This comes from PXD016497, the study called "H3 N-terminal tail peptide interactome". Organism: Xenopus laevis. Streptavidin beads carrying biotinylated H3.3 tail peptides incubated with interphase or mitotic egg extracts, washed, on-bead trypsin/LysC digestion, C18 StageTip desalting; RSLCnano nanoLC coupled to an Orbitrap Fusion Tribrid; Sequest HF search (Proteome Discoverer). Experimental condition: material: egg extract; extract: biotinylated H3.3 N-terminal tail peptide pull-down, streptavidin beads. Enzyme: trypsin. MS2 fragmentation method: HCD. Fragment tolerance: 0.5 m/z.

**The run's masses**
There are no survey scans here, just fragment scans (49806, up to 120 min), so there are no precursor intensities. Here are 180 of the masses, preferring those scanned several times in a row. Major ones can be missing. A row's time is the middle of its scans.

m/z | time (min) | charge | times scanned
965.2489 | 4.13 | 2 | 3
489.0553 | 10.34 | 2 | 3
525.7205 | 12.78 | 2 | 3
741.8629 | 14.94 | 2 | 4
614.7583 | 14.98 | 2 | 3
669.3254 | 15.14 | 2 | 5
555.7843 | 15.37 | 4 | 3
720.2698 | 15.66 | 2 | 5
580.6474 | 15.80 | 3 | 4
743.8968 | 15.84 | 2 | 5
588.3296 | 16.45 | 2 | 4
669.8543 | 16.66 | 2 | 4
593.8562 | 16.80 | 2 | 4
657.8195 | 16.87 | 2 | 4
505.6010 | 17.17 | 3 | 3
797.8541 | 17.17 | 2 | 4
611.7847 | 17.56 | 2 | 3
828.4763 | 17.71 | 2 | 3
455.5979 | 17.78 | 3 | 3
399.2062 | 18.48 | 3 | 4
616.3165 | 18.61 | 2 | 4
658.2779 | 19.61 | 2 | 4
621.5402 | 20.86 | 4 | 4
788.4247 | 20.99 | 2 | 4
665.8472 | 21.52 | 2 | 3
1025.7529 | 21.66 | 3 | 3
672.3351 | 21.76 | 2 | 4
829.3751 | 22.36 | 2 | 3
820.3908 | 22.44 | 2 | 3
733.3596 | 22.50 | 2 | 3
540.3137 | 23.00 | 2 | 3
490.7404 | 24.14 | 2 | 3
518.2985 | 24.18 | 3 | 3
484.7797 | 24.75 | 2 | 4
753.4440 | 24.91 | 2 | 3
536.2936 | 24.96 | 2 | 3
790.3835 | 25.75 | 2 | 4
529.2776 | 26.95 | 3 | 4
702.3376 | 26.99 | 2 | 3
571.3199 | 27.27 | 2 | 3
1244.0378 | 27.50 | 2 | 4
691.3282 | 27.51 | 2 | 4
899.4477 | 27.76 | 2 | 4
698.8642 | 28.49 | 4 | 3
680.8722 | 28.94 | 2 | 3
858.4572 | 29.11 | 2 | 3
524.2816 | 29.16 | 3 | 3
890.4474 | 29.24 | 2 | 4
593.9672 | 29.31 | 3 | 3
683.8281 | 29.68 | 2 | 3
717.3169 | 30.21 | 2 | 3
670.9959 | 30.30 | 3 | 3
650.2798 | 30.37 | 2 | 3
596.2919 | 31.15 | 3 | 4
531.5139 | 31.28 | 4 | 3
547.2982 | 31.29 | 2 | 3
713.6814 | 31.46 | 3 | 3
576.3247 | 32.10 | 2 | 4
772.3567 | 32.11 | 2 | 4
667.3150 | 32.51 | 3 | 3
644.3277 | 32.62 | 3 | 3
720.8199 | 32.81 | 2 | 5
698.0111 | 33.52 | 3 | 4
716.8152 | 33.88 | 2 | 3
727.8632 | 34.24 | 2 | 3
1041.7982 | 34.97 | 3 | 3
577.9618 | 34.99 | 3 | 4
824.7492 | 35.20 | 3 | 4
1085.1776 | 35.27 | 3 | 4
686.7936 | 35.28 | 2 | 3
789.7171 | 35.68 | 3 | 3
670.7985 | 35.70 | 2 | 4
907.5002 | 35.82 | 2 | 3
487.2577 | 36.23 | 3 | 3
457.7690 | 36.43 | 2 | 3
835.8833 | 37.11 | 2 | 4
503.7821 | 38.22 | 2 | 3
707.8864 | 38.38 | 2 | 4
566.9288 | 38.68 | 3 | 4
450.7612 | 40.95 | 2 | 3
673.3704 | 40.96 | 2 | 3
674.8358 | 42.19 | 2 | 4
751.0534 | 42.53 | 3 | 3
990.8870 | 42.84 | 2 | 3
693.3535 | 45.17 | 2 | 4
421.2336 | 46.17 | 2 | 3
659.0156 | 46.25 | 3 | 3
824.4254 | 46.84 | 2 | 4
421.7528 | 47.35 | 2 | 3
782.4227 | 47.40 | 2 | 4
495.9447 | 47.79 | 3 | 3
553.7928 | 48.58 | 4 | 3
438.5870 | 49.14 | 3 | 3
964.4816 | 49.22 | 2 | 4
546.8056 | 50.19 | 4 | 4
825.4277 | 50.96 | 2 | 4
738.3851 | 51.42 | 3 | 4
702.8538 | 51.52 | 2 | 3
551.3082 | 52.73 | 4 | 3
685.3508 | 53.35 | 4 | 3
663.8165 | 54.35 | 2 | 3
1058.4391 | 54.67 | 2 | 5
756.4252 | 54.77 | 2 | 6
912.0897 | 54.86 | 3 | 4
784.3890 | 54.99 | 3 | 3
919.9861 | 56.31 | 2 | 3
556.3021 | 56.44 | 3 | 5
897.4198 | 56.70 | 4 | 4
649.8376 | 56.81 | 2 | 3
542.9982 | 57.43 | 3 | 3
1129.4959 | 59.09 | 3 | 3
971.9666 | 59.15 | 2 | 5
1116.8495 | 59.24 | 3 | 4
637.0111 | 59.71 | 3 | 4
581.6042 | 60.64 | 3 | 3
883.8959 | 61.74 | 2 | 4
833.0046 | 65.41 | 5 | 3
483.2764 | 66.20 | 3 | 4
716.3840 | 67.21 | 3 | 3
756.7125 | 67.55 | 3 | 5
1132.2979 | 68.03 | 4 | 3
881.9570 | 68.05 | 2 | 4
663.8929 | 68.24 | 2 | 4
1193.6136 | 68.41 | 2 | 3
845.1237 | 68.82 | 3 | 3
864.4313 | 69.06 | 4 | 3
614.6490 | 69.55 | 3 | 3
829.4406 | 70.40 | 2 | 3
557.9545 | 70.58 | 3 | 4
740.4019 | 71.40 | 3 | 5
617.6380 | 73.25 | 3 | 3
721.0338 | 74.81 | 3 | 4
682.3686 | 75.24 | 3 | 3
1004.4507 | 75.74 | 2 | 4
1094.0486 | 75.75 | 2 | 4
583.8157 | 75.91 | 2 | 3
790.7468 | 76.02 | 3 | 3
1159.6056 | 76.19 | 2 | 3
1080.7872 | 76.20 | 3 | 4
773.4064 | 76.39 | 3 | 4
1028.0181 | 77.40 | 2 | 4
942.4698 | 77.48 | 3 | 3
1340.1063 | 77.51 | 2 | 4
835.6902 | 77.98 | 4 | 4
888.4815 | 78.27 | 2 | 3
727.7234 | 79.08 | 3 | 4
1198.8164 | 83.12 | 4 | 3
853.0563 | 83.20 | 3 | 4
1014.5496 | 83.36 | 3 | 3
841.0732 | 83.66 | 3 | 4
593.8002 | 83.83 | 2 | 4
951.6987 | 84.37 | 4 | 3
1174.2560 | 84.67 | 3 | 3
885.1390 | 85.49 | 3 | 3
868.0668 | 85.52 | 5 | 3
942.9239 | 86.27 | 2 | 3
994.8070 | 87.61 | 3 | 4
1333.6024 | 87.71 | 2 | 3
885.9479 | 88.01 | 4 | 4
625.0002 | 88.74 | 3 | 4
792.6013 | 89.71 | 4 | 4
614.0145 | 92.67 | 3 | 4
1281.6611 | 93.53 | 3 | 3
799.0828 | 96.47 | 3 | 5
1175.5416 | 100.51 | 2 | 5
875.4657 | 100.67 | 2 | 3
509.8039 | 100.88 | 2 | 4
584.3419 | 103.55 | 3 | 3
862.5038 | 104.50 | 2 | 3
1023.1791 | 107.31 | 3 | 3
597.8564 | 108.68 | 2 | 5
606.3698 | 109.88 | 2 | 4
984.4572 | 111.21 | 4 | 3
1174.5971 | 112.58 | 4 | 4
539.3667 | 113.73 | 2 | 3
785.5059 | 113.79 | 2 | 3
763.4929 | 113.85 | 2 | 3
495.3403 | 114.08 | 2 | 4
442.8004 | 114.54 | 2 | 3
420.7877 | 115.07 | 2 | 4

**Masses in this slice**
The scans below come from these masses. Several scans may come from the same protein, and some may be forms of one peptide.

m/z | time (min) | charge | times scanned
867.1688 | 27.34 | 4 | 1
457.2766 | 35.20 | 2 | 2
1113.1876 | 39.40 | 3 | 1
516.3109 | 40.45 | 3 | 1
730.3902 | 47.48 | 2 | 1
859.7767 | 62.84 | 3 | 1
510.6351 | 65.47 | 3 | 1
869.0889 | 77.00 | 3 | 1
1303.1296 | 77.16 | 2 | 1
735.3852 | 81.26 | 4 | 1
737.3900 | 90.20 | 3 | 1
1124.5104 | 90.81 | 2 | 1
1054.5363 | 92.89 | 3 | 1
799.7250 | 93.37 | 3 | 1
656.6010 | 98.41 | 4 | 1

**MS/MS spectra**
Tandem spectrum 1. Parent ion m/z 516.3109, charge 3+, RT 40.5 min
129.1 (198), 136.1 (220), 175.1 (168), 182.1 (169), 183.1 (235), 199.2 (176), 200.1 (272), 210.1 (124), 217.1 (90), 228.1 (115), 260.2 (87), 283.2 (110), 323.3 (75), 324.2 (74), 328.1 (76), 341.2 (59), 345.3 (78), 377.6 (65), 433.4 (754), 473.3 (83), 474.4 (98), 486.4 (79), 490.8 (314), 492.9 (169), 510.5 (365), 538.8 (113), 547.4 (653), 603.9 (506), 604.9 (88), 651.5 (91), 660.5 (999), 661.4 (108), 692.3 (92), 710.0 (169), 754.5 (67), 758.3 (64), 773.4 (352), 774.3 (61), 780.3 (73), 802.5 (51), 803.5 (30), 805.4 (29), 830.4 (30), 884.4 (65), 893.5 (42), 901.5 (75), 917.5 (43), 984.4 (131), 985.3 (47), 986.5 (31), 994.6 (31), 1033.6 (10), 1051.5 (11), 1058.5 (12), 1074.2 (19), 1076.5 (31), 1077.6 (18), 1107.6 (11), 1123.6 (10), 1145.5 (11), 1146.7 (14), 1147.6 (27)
Peak assignments: 175.1 [y1], 200.1 [a2], 210.1 [b2-H2O], 228.1 [b2], 323.3 [b3-H2O], 341.2 [b3], 345.3 [y3], 433.4 [y8²⁺], 490.8 [y9²⁺], 510.5 [p-H2O³⁺], 538.8 [y10-NH3²⁺ or y10-H2O²⁺], 547.4 [y10²⁺], 603.9 [y11²⁺], 651.5 [y12-H2O²⁺], 660.5 [y12²⁺], 710.0 [y13²⁺], 1076.5 [y10-NH3], 1077.6 [y10-NH3 iso1]
Candidates, best first: {"QVLIIDGRGHLLGR": "high, 99%"}
From: Large ribosomal subunit protein uL13 (rpl13a.L, Q7ZY48)

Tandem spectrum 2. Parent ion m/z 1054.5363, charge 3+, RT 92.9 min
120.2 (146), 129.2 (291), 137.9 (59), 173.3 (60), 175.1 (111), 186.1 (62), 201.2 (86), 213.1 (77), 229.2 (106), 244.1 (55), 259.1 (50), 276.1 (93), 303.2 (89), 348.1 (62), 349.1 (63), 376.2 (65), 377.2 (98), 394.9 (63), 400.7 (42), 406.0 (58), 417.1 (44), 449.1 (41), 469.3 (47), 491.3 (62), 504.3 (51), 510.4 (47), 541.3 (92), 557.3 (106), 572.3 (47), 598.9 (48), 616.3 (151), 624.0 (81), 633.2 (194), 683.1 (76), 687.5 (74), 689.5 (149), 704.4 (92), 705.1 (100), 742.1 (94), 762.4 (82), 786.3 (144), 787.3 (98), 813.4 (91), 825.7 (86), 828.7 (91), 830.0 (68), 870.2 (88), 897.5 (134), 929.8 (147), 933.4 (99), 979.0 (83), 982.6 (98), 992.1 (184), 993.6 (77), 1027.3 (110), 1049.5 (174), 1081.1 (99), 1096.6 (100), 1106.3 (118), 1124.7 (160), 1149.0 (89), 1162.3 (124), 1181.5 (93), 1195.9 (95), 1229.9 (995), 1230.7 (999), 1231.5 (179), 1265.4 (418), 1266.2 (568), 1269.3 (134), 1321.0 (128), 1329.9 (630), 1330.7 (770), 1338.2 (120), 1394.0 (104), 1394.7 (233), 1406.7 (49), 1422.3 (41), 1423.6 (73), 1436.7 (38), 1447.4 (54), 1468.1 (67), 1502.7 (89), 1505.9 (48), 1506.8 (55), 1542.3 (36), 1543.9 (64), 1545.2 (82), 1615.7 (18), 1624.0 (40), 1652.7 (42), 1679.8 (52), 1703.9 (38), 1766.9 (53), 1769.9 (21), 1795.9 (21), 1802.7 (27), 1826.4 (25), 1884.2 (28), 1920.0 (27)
Peak assignments: 120.2 [imm(F)], 175.1 [y1], 201.2 [a2], 229.2 [b2], 303.2 [y2], 348.1 [a3], 376.2 [b3], 504.3 [b4], 616.3 [y5], 633.2 [b5], 689.5 [b19³⁺], 704.4 [b6], 786.3 [y7], 813.4 [b15²⁺], 870.2 [b16²⁺], 897.5 [b8-NH3], 929.8 [y25³⁺], 933.4 [y8], 1081.1 [y19²⁺], 1096.6 [y9], 1106.3 [b20-H2O²⁺], 1124.7 [y20²⁺], 1181.5 [y21²⁺], 1229.9 [y22²⁺], 1265.4 [y23²⁺], 1329.9 [y24²⁺], 1394.0 [y25²⁺], 1406.7 [y12-NH3], 1423.6 [y12], 1436.7 [b13-H2O], 1920.0 [b18-NH3]
Candidates, best first: {"[+42.0106]-ADFKEAPLSSRPLGLNPTEYFGLSPEQR": "high, 99%"}
From: NADH dehydrogenase [ubiquinone] 1 beta subcomplex subunit 4 (ndufb4.S, A0A8J1MBX7)

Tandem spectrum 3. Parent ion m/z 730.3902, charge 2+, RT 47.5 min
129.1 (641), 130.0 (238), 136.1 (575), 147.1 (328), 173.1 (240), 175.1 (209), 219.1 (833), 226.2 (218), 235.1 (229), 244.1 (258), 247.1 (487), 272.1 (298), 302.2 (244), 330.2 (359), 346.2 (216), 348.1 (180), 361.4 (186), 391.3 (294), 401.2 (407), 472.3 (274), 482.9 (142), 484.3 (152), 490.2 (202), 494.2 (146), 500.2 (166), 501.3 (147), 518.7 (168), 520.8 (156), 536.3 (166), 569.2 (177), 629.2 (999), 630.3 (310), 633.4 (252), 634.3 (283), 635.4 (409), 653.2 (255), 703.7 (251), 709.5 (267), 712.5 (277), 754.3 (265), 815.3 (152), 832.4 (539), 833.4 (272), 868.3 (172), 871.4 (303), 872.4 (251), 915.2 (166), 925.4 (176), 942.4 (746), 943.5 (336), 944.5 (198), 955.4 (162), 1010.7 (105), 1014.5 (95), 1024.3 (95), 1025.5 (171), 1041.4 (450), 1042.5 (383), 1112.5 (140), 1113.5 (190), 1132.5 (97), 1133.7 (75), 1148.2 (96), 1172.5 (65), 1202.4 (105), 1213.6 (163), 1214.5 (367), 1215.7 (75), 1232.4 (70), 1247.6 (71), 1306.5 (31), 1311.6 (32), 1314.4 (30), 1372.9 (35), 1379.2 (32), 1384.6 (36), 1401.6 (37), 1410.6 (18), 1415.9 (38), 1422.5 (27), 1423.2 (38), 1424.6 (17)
Peak assignments: 129.1 [y1-H2O], 147.1 [y1], 219.1 [a2], 247.1 [b2], 330.2 [b3-H2O], 346.2 [y3], 348.1 [b3], 401.2 [b4-H2O], 490.2 [a5], 500.2 [b5-H2O], 629.2 [y5], 630.3 [y5 iso1], 871.4 [y7], 925.4 [y8-NH3], 942.4 [y8], 943.5 [y8 iso1], 1041.4 [y9], 1112.5 [y10], 1213.6 [y11]
Candidates, best first: {"VFTAVANQPWAQK": "high, 99%"}
From: 26S proteasome non-ATPase regulatory subunit 5 (XELAEV_18038342mg, A0A974C5H0)

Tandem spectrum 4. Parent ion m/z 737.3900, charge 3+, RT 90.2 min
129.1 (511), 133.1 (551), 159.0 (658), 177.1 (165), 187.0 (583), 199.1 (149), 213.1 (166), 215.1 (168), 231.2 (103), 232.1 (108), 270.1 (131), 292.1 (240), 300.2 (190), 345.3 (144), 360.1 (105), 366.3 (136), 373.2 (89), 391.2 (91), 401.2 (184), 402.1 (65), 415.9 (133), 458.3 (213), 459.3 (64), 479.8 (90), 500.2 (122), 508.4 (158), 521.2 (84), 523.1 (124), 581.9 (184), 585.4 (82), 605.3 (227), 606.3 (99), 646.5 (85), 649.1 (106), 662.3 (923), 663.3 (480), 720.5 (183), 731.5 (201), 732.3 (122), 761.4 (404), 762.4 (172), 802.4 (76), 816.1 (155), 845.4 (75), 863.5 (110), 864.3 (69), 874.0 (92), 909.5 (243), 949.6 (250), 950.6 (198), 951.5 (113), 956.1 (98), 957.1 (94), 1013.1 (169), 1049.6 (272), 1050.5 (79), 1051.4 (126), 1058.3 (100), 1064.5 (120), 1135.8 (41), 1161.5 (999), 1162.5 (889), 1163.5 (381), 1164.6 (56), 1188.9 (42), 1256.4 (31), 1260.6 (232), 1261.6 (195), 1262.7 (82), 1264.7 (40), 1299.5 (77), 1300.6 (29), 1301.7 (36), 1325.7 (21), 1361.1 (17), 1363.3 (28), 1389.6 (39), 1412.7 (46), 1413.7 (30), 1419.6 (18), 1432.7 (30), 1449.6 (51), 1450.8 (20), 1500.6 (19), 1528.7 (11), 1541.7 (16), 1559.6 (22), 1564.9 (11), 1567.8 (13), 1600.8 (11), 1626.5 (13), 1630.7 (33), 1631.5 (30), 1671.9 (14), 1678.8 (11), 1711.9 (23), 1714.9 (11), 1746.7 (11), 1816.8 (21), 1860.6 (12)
Peak assignments: 159.0 [a2], 187.0 [b2], 215.1 [y2-NH3], 232.1 [y2], 300.2 [b3], 345.3 [y3], 373.2 [a4], 401.2 [b4], 402.1 [b4 iso1], 458.3 [y4], 459.3 [y4 iso1], 605.3 [y5], 606.3 [y5 iso1], 662.3 [y6], 663.3 [y6 iso1], 731.5 [p-H2O³⁺], 761.4 [y7], 762.4 [y7 iso1], 949.6 [y9], 956.1 [y17²⁺], 1049.6 [b9], 1050.5 [b9 iso1], 1064.5 [y10], 1161.5 [y11], 1162.5 [y11 iso1], 1260.6 [y12], 1432.7 [b13-NH3], 1449.6 [b13]
Candidates, best first: {"SVLTEEYKVPDGMVGFIIGR": "high, 99%"}
From: Far upstream element-binding protein 1 (fubp1.S, A0A8J0V8K7)

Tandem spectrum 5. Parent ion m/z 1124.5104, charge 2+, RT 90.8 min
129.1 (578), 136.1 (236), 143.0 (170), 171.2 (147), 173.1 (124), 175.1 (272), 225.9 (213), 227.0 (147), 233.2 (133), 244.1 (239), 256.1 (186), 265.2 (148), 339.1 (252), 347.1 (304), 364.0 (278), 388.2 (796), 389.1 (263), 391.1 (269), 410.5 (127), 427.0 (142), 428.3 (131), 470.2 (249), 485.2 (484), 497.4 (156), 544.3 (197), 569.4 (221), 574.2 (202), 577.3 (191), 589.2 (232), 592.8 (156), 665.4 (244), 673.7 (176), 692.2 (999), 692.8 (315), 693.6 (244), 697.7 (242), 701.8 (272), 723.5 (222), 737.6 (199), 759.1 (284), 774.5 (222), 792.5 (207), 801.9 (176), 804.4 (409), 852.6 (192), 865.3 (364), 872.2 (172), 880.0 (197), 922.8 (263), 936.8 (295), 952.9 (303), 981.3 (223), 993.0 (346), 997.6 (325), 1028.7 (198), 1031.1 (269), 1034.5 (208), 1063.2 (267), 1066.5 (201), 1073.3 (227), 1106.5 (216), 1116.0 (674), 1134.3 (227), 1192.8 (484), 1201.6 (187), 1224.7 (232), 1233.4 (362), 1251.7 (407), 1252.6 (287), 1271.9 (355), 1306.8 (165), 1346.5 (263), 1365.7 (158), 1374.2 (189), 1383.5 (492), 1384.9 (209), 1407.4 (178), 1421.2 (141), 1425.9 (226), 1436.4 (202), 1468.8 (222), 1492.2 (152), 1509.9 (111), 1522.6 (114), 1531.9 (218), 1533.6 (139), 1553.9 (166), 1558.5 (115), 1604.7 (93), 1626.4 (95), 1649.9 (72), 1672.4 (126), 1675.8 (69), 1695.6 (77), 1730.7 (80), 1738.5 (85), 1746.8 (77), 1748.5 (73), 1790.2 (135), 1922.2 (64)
Peak assignments: -
Candidates, best first: not identified

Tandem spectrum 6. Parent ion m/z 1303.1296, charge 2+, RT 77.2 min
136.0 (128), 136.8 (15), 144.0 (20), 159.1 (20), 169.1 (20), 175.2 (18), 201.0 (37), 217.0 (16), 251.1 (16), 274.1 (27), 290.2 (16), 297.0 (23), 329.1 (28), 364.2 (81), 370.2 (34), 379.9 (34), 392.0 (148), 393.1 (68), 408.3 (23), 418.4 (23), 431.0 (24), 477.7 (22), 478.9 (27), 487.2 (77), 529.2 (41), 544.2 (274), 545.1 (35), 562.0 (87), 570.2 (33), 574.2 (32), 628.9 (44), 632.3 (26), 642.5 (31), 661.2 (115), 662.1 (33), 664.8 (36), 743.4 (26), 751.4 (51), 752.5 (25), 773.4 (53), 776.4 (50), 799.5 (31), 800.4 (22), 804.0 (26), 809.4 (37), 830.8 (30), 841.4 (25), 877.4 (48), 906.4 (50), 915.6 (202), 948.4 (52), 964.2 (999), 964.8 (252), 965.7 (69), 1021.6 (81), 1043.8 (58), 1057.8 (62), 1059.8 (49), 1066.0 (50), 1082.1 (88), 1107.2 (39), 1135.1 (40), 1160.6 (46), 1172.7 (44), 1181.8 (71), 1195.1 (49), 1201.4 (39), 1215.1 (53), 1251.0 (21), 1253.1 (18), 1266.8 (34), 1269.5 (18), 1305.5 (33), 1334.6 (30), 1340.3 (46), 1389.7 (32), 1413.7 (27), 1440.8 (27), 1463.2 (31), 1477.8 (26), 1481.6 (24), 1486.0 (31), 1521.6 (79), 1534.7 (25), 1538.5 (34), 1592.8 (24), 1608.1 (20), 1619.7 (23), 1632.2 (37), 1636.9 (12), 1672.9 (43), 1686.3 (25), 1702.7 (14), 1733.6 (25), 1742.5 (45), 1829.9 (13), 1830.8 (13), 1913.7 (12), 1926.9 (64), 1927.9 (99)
Peak assignments: 136.0 [imm(Y)], 175.2 [y1], 201.0 [a2], 364.2 [a3], 392.0 [b3], 487.2 [y4], 562.0 [b5-H2O], 661.2 [b6-H2O], 662.1 [b6-H2O iso1], 776.4 [b7], 877.4 [y7], 915.6 [y18²⁺], 948.4 [y8], 964.2 [y19²⁺], 1160.6 [y10-NH3], 1201.4 [b12], 1926.9 [y19]
Candidates, best first: {"[+42.0106]-ADYSTVPPPSSGAGVNDAFKDALQR": "fairly high, 90%"}
From: Far upstream element-binding protein 1 (fubp1.S, A0A8J0V8K7)

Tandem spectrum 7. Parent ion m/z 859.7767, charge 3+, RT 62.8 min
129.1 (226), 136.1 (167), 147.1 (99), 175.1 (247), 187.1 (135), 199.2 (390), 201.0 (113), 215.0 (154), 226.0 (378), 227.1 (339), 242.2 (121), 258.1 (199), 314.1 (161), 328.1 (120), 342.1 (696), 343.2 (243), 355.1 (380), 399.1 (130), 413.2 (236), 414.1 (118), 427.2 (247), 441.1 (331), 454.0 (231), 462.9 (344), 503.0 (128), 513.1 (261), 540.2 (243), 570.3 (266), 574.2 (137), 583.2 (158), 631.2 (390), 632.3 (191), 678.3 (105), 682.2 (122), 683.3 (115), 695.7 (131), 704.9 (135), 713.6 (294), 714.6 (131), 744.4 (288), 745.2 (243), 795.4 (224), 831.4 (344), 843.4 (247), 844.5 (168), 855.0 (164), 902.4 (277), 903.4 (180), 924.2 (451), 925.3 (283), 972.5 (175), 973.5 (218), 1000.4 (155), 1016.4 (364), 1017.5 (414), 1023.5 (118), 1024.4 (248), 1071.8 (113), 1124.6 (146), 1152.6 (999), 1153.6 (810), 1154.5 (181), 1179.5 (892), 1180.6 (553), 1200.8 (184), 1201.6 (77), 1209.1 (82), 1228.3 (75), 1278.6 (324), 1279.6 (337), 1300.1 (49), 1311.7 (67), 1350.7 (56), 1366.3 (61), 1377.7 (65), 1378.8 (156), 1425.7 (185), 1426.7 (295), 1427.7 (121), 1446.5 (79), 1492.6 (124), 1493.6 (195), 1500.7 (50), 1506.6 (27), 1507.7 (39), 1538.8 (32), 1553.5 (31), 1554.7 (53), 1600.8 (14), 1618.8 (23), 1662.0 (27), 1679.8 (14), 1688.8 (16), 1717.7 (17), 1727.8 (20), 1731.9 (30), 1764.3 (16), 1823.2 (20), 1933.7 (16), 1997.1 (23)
Peak assignments: 129.1 [a1 or y1-H2O], 147.1 [y1], 258.1 [y2-NH3], 462.9 [b8²⁺], 513.1 [b4], 570.3 [b5], 574.2 [y5], 631.2 [y6], 632.3 [y6 iso1], 713.6 [y13²⁺], 744.4 [y7], 795.4 [b7], 843.4 [y8], 844.5 [y8 iso1], 924.2 [b8], 925.3 [b8 iso1], 972.5 [y9], 1023.5 [b9], 1124.6 [a10], 1152.6 [b10], 1153.6 [b10 iso1], 1200.8 [y11], 1311.7 [y12-NH3], 1377.7 [b12], 1425.7 [y13], 1506.6 [b13], 1554.7 [y14]
Candidates, best first: {"RQEVGPQEVEPQEVEVIGALDQK": "high, 99%"}
From: Vacuolar ATPase assembly protein VMA22 (XB5795058.S, A0A1L8EZQ4)

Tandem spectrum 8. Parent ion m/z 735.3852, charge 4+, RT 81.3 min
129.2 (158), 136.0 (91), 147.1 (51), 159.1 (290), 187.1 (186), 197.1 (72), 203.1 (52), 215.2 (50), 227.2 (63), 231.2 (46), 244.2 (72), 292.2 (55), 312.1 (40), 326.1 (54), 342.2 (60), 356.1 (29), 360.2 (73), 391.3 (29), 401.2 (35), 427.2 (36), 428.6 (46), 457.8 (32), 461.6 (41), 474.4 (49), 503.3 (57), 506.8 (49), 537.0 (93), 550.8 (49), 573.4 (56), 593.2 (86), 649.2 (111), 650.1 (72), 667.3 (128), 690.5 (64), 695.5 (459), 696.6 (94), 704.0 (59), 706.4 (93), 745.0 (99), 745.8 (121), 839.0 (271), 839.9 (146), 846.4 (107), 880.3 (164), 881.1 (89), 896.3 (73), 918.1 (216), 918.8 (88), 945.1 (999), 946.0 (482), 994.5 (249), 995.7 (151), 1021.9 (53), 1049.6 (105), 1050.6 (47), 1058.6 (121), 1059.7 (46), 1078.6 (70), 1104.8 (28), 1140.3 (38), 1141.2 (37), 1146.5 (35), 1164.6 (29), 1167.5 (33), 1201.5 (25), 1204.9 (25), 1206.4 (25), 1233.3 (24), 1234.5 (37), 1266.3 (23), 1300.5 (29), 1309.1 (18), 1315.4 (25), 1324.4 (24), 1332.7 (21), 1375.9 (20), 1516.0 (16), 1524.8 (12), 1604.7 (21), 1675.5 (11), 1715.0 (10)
Peak assignments: 136.0 [imm(Y)], 159.1 [a2], 187.1 [b2], 244.2 [y2-H2O], 401.2 [b4], 503.3 [y4], 537.0 [y10²⁺], 593.2 [y11²⁺], 667.3 [y12²⁺], 695.5 [y13²⁺], 706.4 [y20³⁺], 745.0 [y14²⁺], 839.0 [y16²⁺], 880.3 [y24³⁺], 918.1 [y25³⁺], 945.1 [y18²⁺], 994.5 [y19²⁺], 1049.6 [b9], 1050.6 [b9 iso1], 1058.6 [y20²⁺], 1140.3 [y21²⁺], 1146.5 [b10], 1204.9 [y22²⁺], 1332.7 [y12]
Candidates, best first: {"SVLTEEYKVPDGMVGFIIGRGGEQISR selected as M+1": "high, 99%"}
From: Far upstream element-binding protein 1 (fubp1.S, A0A8J0V8K7)

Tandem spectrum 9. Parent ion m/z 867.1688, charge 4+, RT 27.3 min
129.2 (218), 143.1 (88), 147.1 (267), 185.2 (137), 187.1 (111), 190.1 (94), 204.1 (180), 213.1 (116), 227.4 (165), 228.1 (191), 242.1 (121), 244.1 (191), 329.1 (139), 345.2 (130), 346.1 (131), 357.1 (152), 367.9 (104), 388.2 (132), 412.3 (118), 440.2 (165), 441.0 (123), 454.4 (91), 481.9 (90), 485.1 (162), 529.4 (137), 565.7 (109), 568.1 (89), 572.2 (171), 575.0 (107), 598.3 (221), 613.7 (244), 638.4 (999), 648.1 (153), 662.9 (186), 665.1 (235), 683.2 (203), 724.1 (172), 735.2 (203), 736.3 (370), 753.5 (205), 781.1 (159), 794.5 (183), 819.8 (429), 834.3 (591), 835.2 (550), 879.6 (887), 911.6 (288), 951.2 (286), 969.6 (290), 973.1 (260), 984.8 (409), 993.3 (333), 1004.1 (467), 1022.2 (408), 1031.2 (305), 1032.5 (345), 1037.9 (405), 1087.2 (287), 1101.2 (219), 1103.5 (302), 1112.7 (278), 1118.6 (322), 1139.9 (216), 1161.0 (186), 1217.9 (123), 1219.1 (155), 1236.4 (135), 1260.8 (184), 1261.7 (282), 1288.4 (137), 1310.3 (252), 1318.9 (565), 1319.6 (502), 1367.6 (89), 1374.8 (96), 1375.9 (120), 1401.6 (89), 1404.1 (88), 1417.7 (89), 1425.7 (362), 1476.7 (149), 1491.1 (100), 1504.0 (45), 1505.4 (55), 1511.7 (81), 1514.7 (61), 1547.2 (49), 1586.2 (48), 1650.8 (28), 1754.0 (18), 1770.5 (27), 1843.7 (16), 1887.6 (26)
Peak assignments: 143.1 [a2], 147.1 [y1], 228.1 [b3], 329.1 [a4 or y3-NH3], 346.1 [y3], 357.1 [b4], 440.2 [b5-H2O], 572.2 [y5], 598.3 [b7-H2O], 662.9 [y18³⁺], 735.2 [y13²⁺], 736.3 [y20³⁺], 879.6 [y24³⁺], 951.2 [y26³⁺], 984.8 [y27³⁺ or y18-H2O²⁺], 993.3 [y18²⁺], 1022.2 [y19²⁺], 1103.5 [y20²⁺], 1118.6 [y32³⁺], 1161.0 [y21²⁺], 1261.7 [y23²⁺], 1318.9 [y24²⁺], 1425.7 [y26²⁺], 1547.2 [y29-NH3²⁺]
Candidates, best first: {"IGGETGTTINSNDYGFGGQKRPLDDGDQPEAKK": "high, 99%"}
From: Far upstream element-binding protein 1 (fubp1.S, A0A8J0V8K7)

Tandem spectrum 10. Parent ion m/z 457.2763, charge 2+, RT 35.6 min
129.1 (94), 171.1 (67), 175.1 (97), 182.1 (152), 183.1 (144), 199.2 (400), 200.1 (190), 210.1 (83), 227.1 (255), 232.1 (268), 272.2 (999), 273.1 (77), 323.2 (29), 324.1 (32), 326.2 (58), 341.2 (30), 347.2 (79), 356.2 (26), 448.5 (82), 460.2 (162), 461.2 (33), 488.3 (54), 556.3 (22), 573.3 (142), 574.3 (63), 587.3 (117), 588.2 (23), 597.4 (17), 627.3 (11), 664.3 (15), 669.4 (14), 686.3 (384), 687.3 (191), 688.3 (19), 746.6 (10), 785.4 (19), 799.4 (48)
Peak assignments: 175.1 [y1], 210.1 [b2-H2O], 232.1 [y2], 323.2 [b3-H2O], 324.1 [b3-NH3], 341.2 [b3], 347.2 [y3], 448.5 [p-H2O²⁺], 460.2 [y4], 461.2 [y4 iso1], 556.3 [y5-NH3], 573.3 [y5], 574.3 [y5 iso1], 664.3 [b6-H2O], 669.4 [y6-NH3], 686.3 [y6], 687.3 [y6 iso1]
Candidates, best first: {"QVLIIDGR": "high, 99%"}
From: Large ribosomal subunit protein uL13 (rpl13a.L, Q7ZY48)

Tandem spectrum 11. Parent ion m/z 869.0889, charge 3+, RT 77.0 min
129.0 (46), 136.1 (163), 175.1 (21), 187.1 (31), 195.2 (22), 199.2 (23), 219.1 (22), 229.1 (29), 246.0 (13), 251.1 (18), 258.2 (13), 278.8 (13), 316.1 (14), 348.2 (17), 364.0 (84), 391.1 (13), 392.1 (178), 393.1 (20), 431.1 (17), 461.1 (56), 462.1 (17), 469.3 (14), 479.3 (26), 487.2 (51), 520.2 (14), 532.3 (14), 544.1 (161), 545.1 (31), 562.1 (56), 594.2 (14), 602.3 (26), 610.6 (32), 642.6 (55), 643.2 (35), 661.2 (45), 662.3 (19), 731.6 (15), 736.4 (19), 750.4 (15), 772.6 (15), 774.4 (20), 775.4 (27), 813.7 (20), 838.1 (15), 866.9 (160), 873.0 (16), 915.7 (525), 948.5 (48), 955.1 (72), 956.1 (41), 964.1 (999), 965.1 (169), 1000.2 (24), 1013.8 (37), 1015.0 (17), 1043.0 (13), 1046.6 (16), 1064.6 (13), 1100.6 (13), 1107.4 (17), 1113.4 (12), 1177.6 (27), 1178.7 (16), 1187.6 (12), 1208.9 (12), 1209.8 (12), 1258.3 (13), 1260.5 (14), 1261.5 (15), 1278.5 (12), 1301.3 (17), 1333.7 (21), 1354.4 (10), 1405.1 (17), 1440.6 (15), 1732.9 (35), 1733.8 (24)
The same neutral mass as scan 6, at another charge and at about the same time. Recurring here: that scan's b3, y1, y4, y8, y18²⁺ and y19²⁺.
Peak assignments: 136.1 [imm(Y)], 175.1 [y1], 229.1 [b2], 364.0 [a3], 392.1 [b3], 393.1 [b3 iso1], 461.1 [b4-H2O], 462.1 [b4-H2O iso1], 479.3 [b4], 487.2 [y4], 602.3 [y5], 610.6 [y18³⁺], 643.2 [y19³⁺], 661.2 [b6-H2O], 662.3 [b6-H2O iso1], 866.9 [y17²⁺], 915.7 [y18²⁺], 948.5 [y8], 955.1 [y19-H2O²⁺], 964.1 [y19²⁺], 1013.8 [y20²⁺], 1177.6 [y10], 1178.7 [y10 iso1], 1333.7 [y12], 1732.9 [y17], 1733.8 [y17 iso1]
Candidates, best first: {"[+42.0106]-ADYSTVPPPSSGAGVNDAFKDALQR": "high, 99%"}
From: Far upstream element-binding protein 1 (fubp1.S, A0A8J0V8K7)

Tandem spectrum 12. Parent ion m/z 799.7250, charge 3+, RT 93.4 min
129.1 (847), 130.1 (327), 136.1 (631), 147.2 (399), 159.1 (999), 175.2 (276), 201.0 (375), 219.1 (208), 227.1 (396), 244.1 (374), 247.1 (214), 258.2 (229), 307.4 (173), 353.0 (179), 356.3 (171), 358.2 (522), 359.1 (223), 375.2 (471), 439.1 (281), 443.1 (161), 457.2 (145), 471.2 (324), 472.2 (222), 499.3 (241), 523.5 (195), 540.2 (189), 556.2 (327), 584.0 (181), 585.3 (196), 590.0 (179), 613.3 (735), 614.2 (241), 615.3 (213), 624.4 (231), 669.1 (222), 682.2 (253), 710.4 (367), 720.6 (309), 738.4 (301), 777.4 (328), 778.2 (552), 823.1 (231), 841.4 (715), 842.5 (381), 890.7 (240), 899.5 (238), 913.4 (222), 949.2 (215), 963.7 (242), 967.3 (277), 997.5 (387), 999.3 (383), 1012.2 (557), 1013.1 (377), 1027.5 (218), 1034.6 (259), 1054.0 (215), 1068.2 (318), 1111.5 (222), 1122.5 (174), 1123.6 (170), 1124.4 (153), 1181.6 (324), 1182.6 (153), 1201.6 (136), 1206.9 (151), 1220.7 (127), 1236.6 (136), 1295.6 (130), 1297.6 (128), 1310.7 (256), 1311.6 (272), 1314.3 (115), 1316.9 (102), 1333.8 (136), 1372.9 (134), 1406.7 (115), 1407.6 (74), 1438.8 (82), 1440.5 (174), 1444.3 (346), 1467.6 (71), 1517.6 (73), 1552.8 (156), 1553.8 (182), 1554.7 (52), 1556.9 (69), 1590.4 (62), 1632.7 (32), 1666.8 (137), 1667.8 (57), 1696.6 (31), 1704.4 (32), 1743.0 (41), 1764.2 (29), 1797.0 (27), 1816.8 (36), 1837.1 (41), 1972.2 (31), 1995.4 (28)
Peak assignments: 129.1 [y1-H2O], 147.2 [y1], 219.1 [a2], 247.1 [b2], 375.2 [b3], 499.3 [y8²⁺], 556.2 [y14³⁺ or y9²⁺], 720.6 [y12²⁺], 777.4 [y13²⁺], 963.7 [y16²⁺], 997.5 [y8], 1012.2 [y17²⁺], 1181.6 [y10], 1182.6 [y10 iso1], 1310.7 [y11], 1552.8 [y13], 1553.8 [y13 iso1], 1797.0 [y15]
Candidates, best first: {"MDQPEMILEEAILNHQNMIK": "high, 99%"}
From: S-adenosyl-L-methionine-dependent tRNA 4-demethylwyosine synthase TYW1 (tyw1, Q2KHP8)

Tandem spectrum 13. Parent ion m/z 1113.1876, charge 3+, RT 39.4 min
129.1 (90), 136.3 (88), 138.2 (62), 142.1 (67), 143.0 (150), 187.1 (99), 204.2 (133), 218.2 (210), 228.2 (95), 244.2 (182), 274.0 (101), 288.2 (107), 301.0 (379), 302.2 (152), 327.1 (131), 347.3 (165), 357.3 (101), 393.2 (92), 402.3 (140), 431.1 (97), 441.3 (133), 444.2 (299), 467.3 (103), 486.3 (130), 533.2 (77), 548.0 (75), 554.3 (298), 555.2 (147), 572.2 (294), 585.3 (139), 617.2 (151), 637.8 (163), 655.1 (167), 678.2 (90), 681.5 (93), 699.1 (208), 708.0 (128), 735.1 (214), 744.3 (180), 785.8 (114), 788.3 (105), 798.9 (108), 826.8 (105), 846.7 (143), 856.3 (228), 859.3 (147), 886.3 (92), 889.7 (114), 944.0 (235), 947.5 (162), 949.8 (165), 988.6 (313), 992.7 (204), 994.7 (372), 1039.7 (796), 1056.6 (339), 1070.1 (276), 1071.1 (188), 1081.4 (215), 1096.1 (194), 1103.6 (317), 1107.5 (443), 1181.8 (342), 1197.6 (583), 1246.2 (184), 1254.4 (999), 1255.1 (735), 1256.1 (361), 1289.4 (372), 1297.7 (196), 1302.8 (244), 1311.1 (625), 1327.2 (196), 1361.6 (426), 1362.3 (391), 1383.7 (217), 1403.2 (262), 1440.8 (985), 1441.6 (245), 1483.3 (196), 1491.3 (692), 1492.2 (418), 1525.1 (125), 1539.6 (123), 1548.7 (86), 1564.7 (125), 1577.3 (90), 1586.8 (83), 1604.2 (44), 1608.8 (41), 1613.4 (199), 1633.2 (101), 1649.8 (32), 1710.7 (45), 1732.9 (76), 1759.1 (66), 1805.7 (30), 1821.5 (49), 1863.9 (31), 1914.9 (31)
Relative to scan 9, the neutral mass is about 128.11 Da lighter. The peaks in common include that scan's b3 and b4. Moved by the same mass, divided by the ion's charge: scan 9's y3 to 218.2 (y2 here), y5 to 444.2 (y4 here), y20²⁺ to 1039.7 (y19²⁺ here), y23²⁺ to 1197.6 (y22²⁺ here), y24²⁺ to 1254.4 (y23²⁺ here).
Peak assignments: 129.1 [y1-H2O], 136.3 [imm(Y)], 218.2 [y2], 228.2 [b3], 347.3 [y3], 357.3 [b4], 444.2 [y4], 554.3 [y5-H2O], 555.2 [y5-H2O iso1], 572.2 [y5], 735.1 [y13²⁺], 744.3 [y7], 798.9 [y22³⁺ or y14²⁺], 856.3 [y16²⁺], 859.3 [y8], 994.7 [y28³⁺], 1039.7 [y19²⁺], 1056.6 [y30³⁺], 1107.5 [p-H2O³⁺], 1197.6 [y22²⁺], 1254.4 [y23²⁺], 1297.7 [b25²⁺], 1311.1 [y24²⁺], 1361.6 [y25²⁺], 1383.7 [b27²⁺], 1403.2 [y26-H2O²⁺], 1440.8 [y27²⁺], 1491.3 [y28²⁺], 1710.7 [y16], 1914.9 [y18]
Candidates, best first: {"IGGETGTTINSNDYGFGGQKRPLDDGDQPEAK": "high, 99%"}
From: Far upstream element-binding protein 1 (fubp1.S, A0A8J0V8K7)

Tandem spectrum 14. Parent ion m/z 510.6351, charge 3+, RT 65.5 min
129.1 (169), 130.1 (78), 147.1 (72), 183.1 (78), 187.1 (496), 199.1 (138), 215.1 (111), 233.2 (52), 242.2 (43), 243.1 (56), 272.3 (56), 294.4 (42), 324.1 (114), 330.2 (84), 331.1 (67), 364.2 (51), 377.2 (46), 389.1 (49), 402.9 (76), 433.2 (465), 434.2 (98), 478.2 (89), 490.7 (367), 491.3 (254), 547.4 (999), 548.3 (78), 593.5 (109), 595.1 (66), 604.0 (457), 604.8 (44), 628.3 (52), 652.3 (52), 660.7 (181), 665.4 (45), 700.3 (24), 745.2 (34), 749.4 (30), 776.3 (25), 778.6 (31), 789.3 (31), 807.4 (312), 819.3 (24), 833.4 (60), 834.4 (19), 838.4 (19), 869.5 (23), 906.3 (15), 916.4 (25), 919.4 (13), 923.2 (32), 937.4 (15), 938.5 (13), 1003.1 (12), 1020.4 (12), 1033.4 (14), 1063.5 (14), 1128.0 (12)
Relative to scan 1, the neutral mass is about 17.03 Da lighter. Recurring here: scan 1's y8²⁺, y9²⁺, y10²⁺, y11²⁺ and y12²⁺. Moved by the same mass: scan 1's b3 to 324.1.
Peak assignments: 183.1 [a2], 215.1 [y2-NH3], 324.1 [b3], 433.2 [y8²⁺], 490.7 [y9²⁺], 547.4 [y10²⁺], 593.5 [b11²⁺], 604.0 [y11²⁺], 652.3 [y6], 660.7 [y12²⁺], 665.4 [b6]
Candidates, best first: {"[-17.0265]-QVLIIDGRGHLLGR": "high, 99%"}
From: Large ribosomal subunit protein uL13 (rpl13a.L, Q7ZY48)

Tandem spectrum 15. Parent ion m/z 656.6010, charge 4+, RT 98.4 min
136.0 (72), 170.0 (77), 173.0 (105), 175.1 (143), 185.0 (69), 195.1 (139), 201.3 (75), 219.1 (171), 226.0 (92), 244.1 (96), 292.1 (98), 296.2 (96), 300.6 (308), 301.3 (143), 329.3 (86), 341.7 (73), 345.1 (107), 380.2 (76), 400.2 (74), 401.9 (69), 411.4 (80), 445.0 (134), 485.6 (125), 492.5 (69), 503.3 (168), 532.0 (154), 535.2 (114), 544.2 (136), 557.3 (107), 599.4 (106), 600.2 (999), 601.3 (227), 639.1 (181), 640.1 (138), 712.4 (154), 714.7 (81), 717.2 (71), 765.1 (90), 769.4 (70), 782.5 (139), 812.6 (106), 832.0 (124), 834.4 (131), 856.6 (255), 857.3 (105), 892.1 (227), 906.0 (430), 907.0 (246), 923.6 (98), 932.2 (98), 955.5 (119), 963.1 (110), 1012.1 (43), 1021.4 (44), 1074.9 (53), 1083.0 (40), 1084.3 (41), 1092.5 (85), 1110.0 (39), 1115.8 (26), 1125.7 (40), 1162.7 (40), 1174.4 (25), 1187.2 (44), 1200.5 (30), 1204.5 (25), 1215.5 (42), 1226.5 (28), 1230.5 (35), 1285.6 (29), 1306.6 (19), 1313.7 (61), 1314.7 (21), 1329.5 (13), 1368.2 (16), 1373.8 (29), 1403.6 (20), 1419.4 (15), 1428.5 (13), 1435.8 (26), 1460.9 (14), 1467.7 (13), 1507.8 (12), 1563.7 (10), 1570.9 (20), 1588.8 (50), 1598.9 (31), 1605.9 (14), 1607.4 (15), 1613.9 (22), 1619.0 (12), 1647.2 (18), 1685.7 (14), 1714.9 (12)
Peak assignments: 175.1 [y1], 195.1 [b2], 296.2 [b3], 300.6 [y5²⁺], 411.4 [b4], 503.3 [y4], 600.2 [y5], 601.3 [y5 iso1], 712.4 [b7], 812.6 [y7], 834.4 [y14²⁺], 856.6 [b15²⁺], 892.1 [y15²⁺], 906.0 [b16²⁺], 955.5 [b9], 1012.1 [b18²⁺], 1507.8 [b13], 1570.9 [y13]
Candidates, best first: {"GHTDSLTQDPLRWFGVLVPQSLR selected as M+1": "high, 99%"}
From: Vacuolar ATPase assembly protein VMA22 (XB5795058.S, A0A1L8EZQ4)

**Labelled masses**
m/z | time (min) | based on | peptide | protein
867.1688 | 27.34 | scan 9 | IGGETGTTINSNDYGFGGQKRPLDDGDQPEAKK | fubp1.S
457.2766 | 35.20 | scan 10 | QVLIIDGR | rpl13a.L
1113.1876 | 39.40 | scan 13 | IGGETGTTINSNDYGFGGQKRPLDDGDQPEAK | fubp1.S
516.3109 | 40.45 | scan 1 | QVLIIDGRGHLLGR | rpl13a.L
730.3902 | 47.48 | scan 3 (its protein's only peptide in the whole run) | VFTAVANQPWAQK | 26S proteasome non-ATPase regulatory subunit 5 (A0A974C5H0) (rests on one peptide)
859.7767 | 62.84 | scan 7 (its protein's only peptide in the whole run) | RQEVGPQEVEPQEVEVIGALDQK | Vacuolar ATPase assembly protein VMA22 (A0A1L8EZQ4) (rests on one peptide)
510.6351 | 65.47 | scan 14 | [-17.0265]-QVLIIDGRGHLLGR | rpl13a.L
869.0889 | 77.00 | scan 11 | [+42.0106]-ADYSTVPPPSSGAGVNDAFKDALQR | fubp1.S
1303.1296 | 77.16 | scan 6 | [+42.0106]-ADYSTVPPPSSGAGVNDAFKDALQR | fubp1.S
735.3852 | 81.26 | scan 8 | SVLTEEYKVPDGMVGFIIGRGGEQISR selected as M+1 | fubp1.S
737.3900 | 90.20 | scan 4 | SVLTEEYKVPDGMVGFIIGR | fubp1.S
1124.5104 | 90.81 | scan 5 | unknown | -
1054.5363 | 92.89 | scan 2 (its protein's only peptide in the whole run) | [+42.0106]-ADFKEAPLSSRPLGLNPTEYFGLSPEQR | ndufb4.S (rests on one peptide)
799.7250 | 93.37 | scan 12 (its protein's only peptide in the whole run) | MDQPEMILEEAILNHQNMIK | tyw1 (rests on one peptide)
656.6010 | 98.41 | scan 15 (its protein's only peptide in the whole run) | GHTDSLTQDPLRWFGVLVPQSLR selected as M+1 | Vacuolar ATPase assembly protein VMA22 (A0A1L8EZQ4) (rests on one peptide)

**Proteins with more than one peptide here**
- Scans 1, 10 and 14: 2 peptides of Large ribosomal subunit protein uL13 (rpl13a.L, Q7ZY48). These scans cover residues 33-46 of its 231 residues.
- Scans 4, 6, 8, 9, 11 and 13: 5 peptides of Far upstream element-binding protein 1 (fubp1.S, A0A8J0V8K7). These scans cover residues 2-26, 34-66 and 87-113 of its 666 residues.
- Scans 7 and 15: 2 peptides of Vacuolar ATPase assembly protein VMA22 (XB5795058.S, A0A1L8EZQ4). These scans cover residues 85-107 and 131-153 of its 198 residues.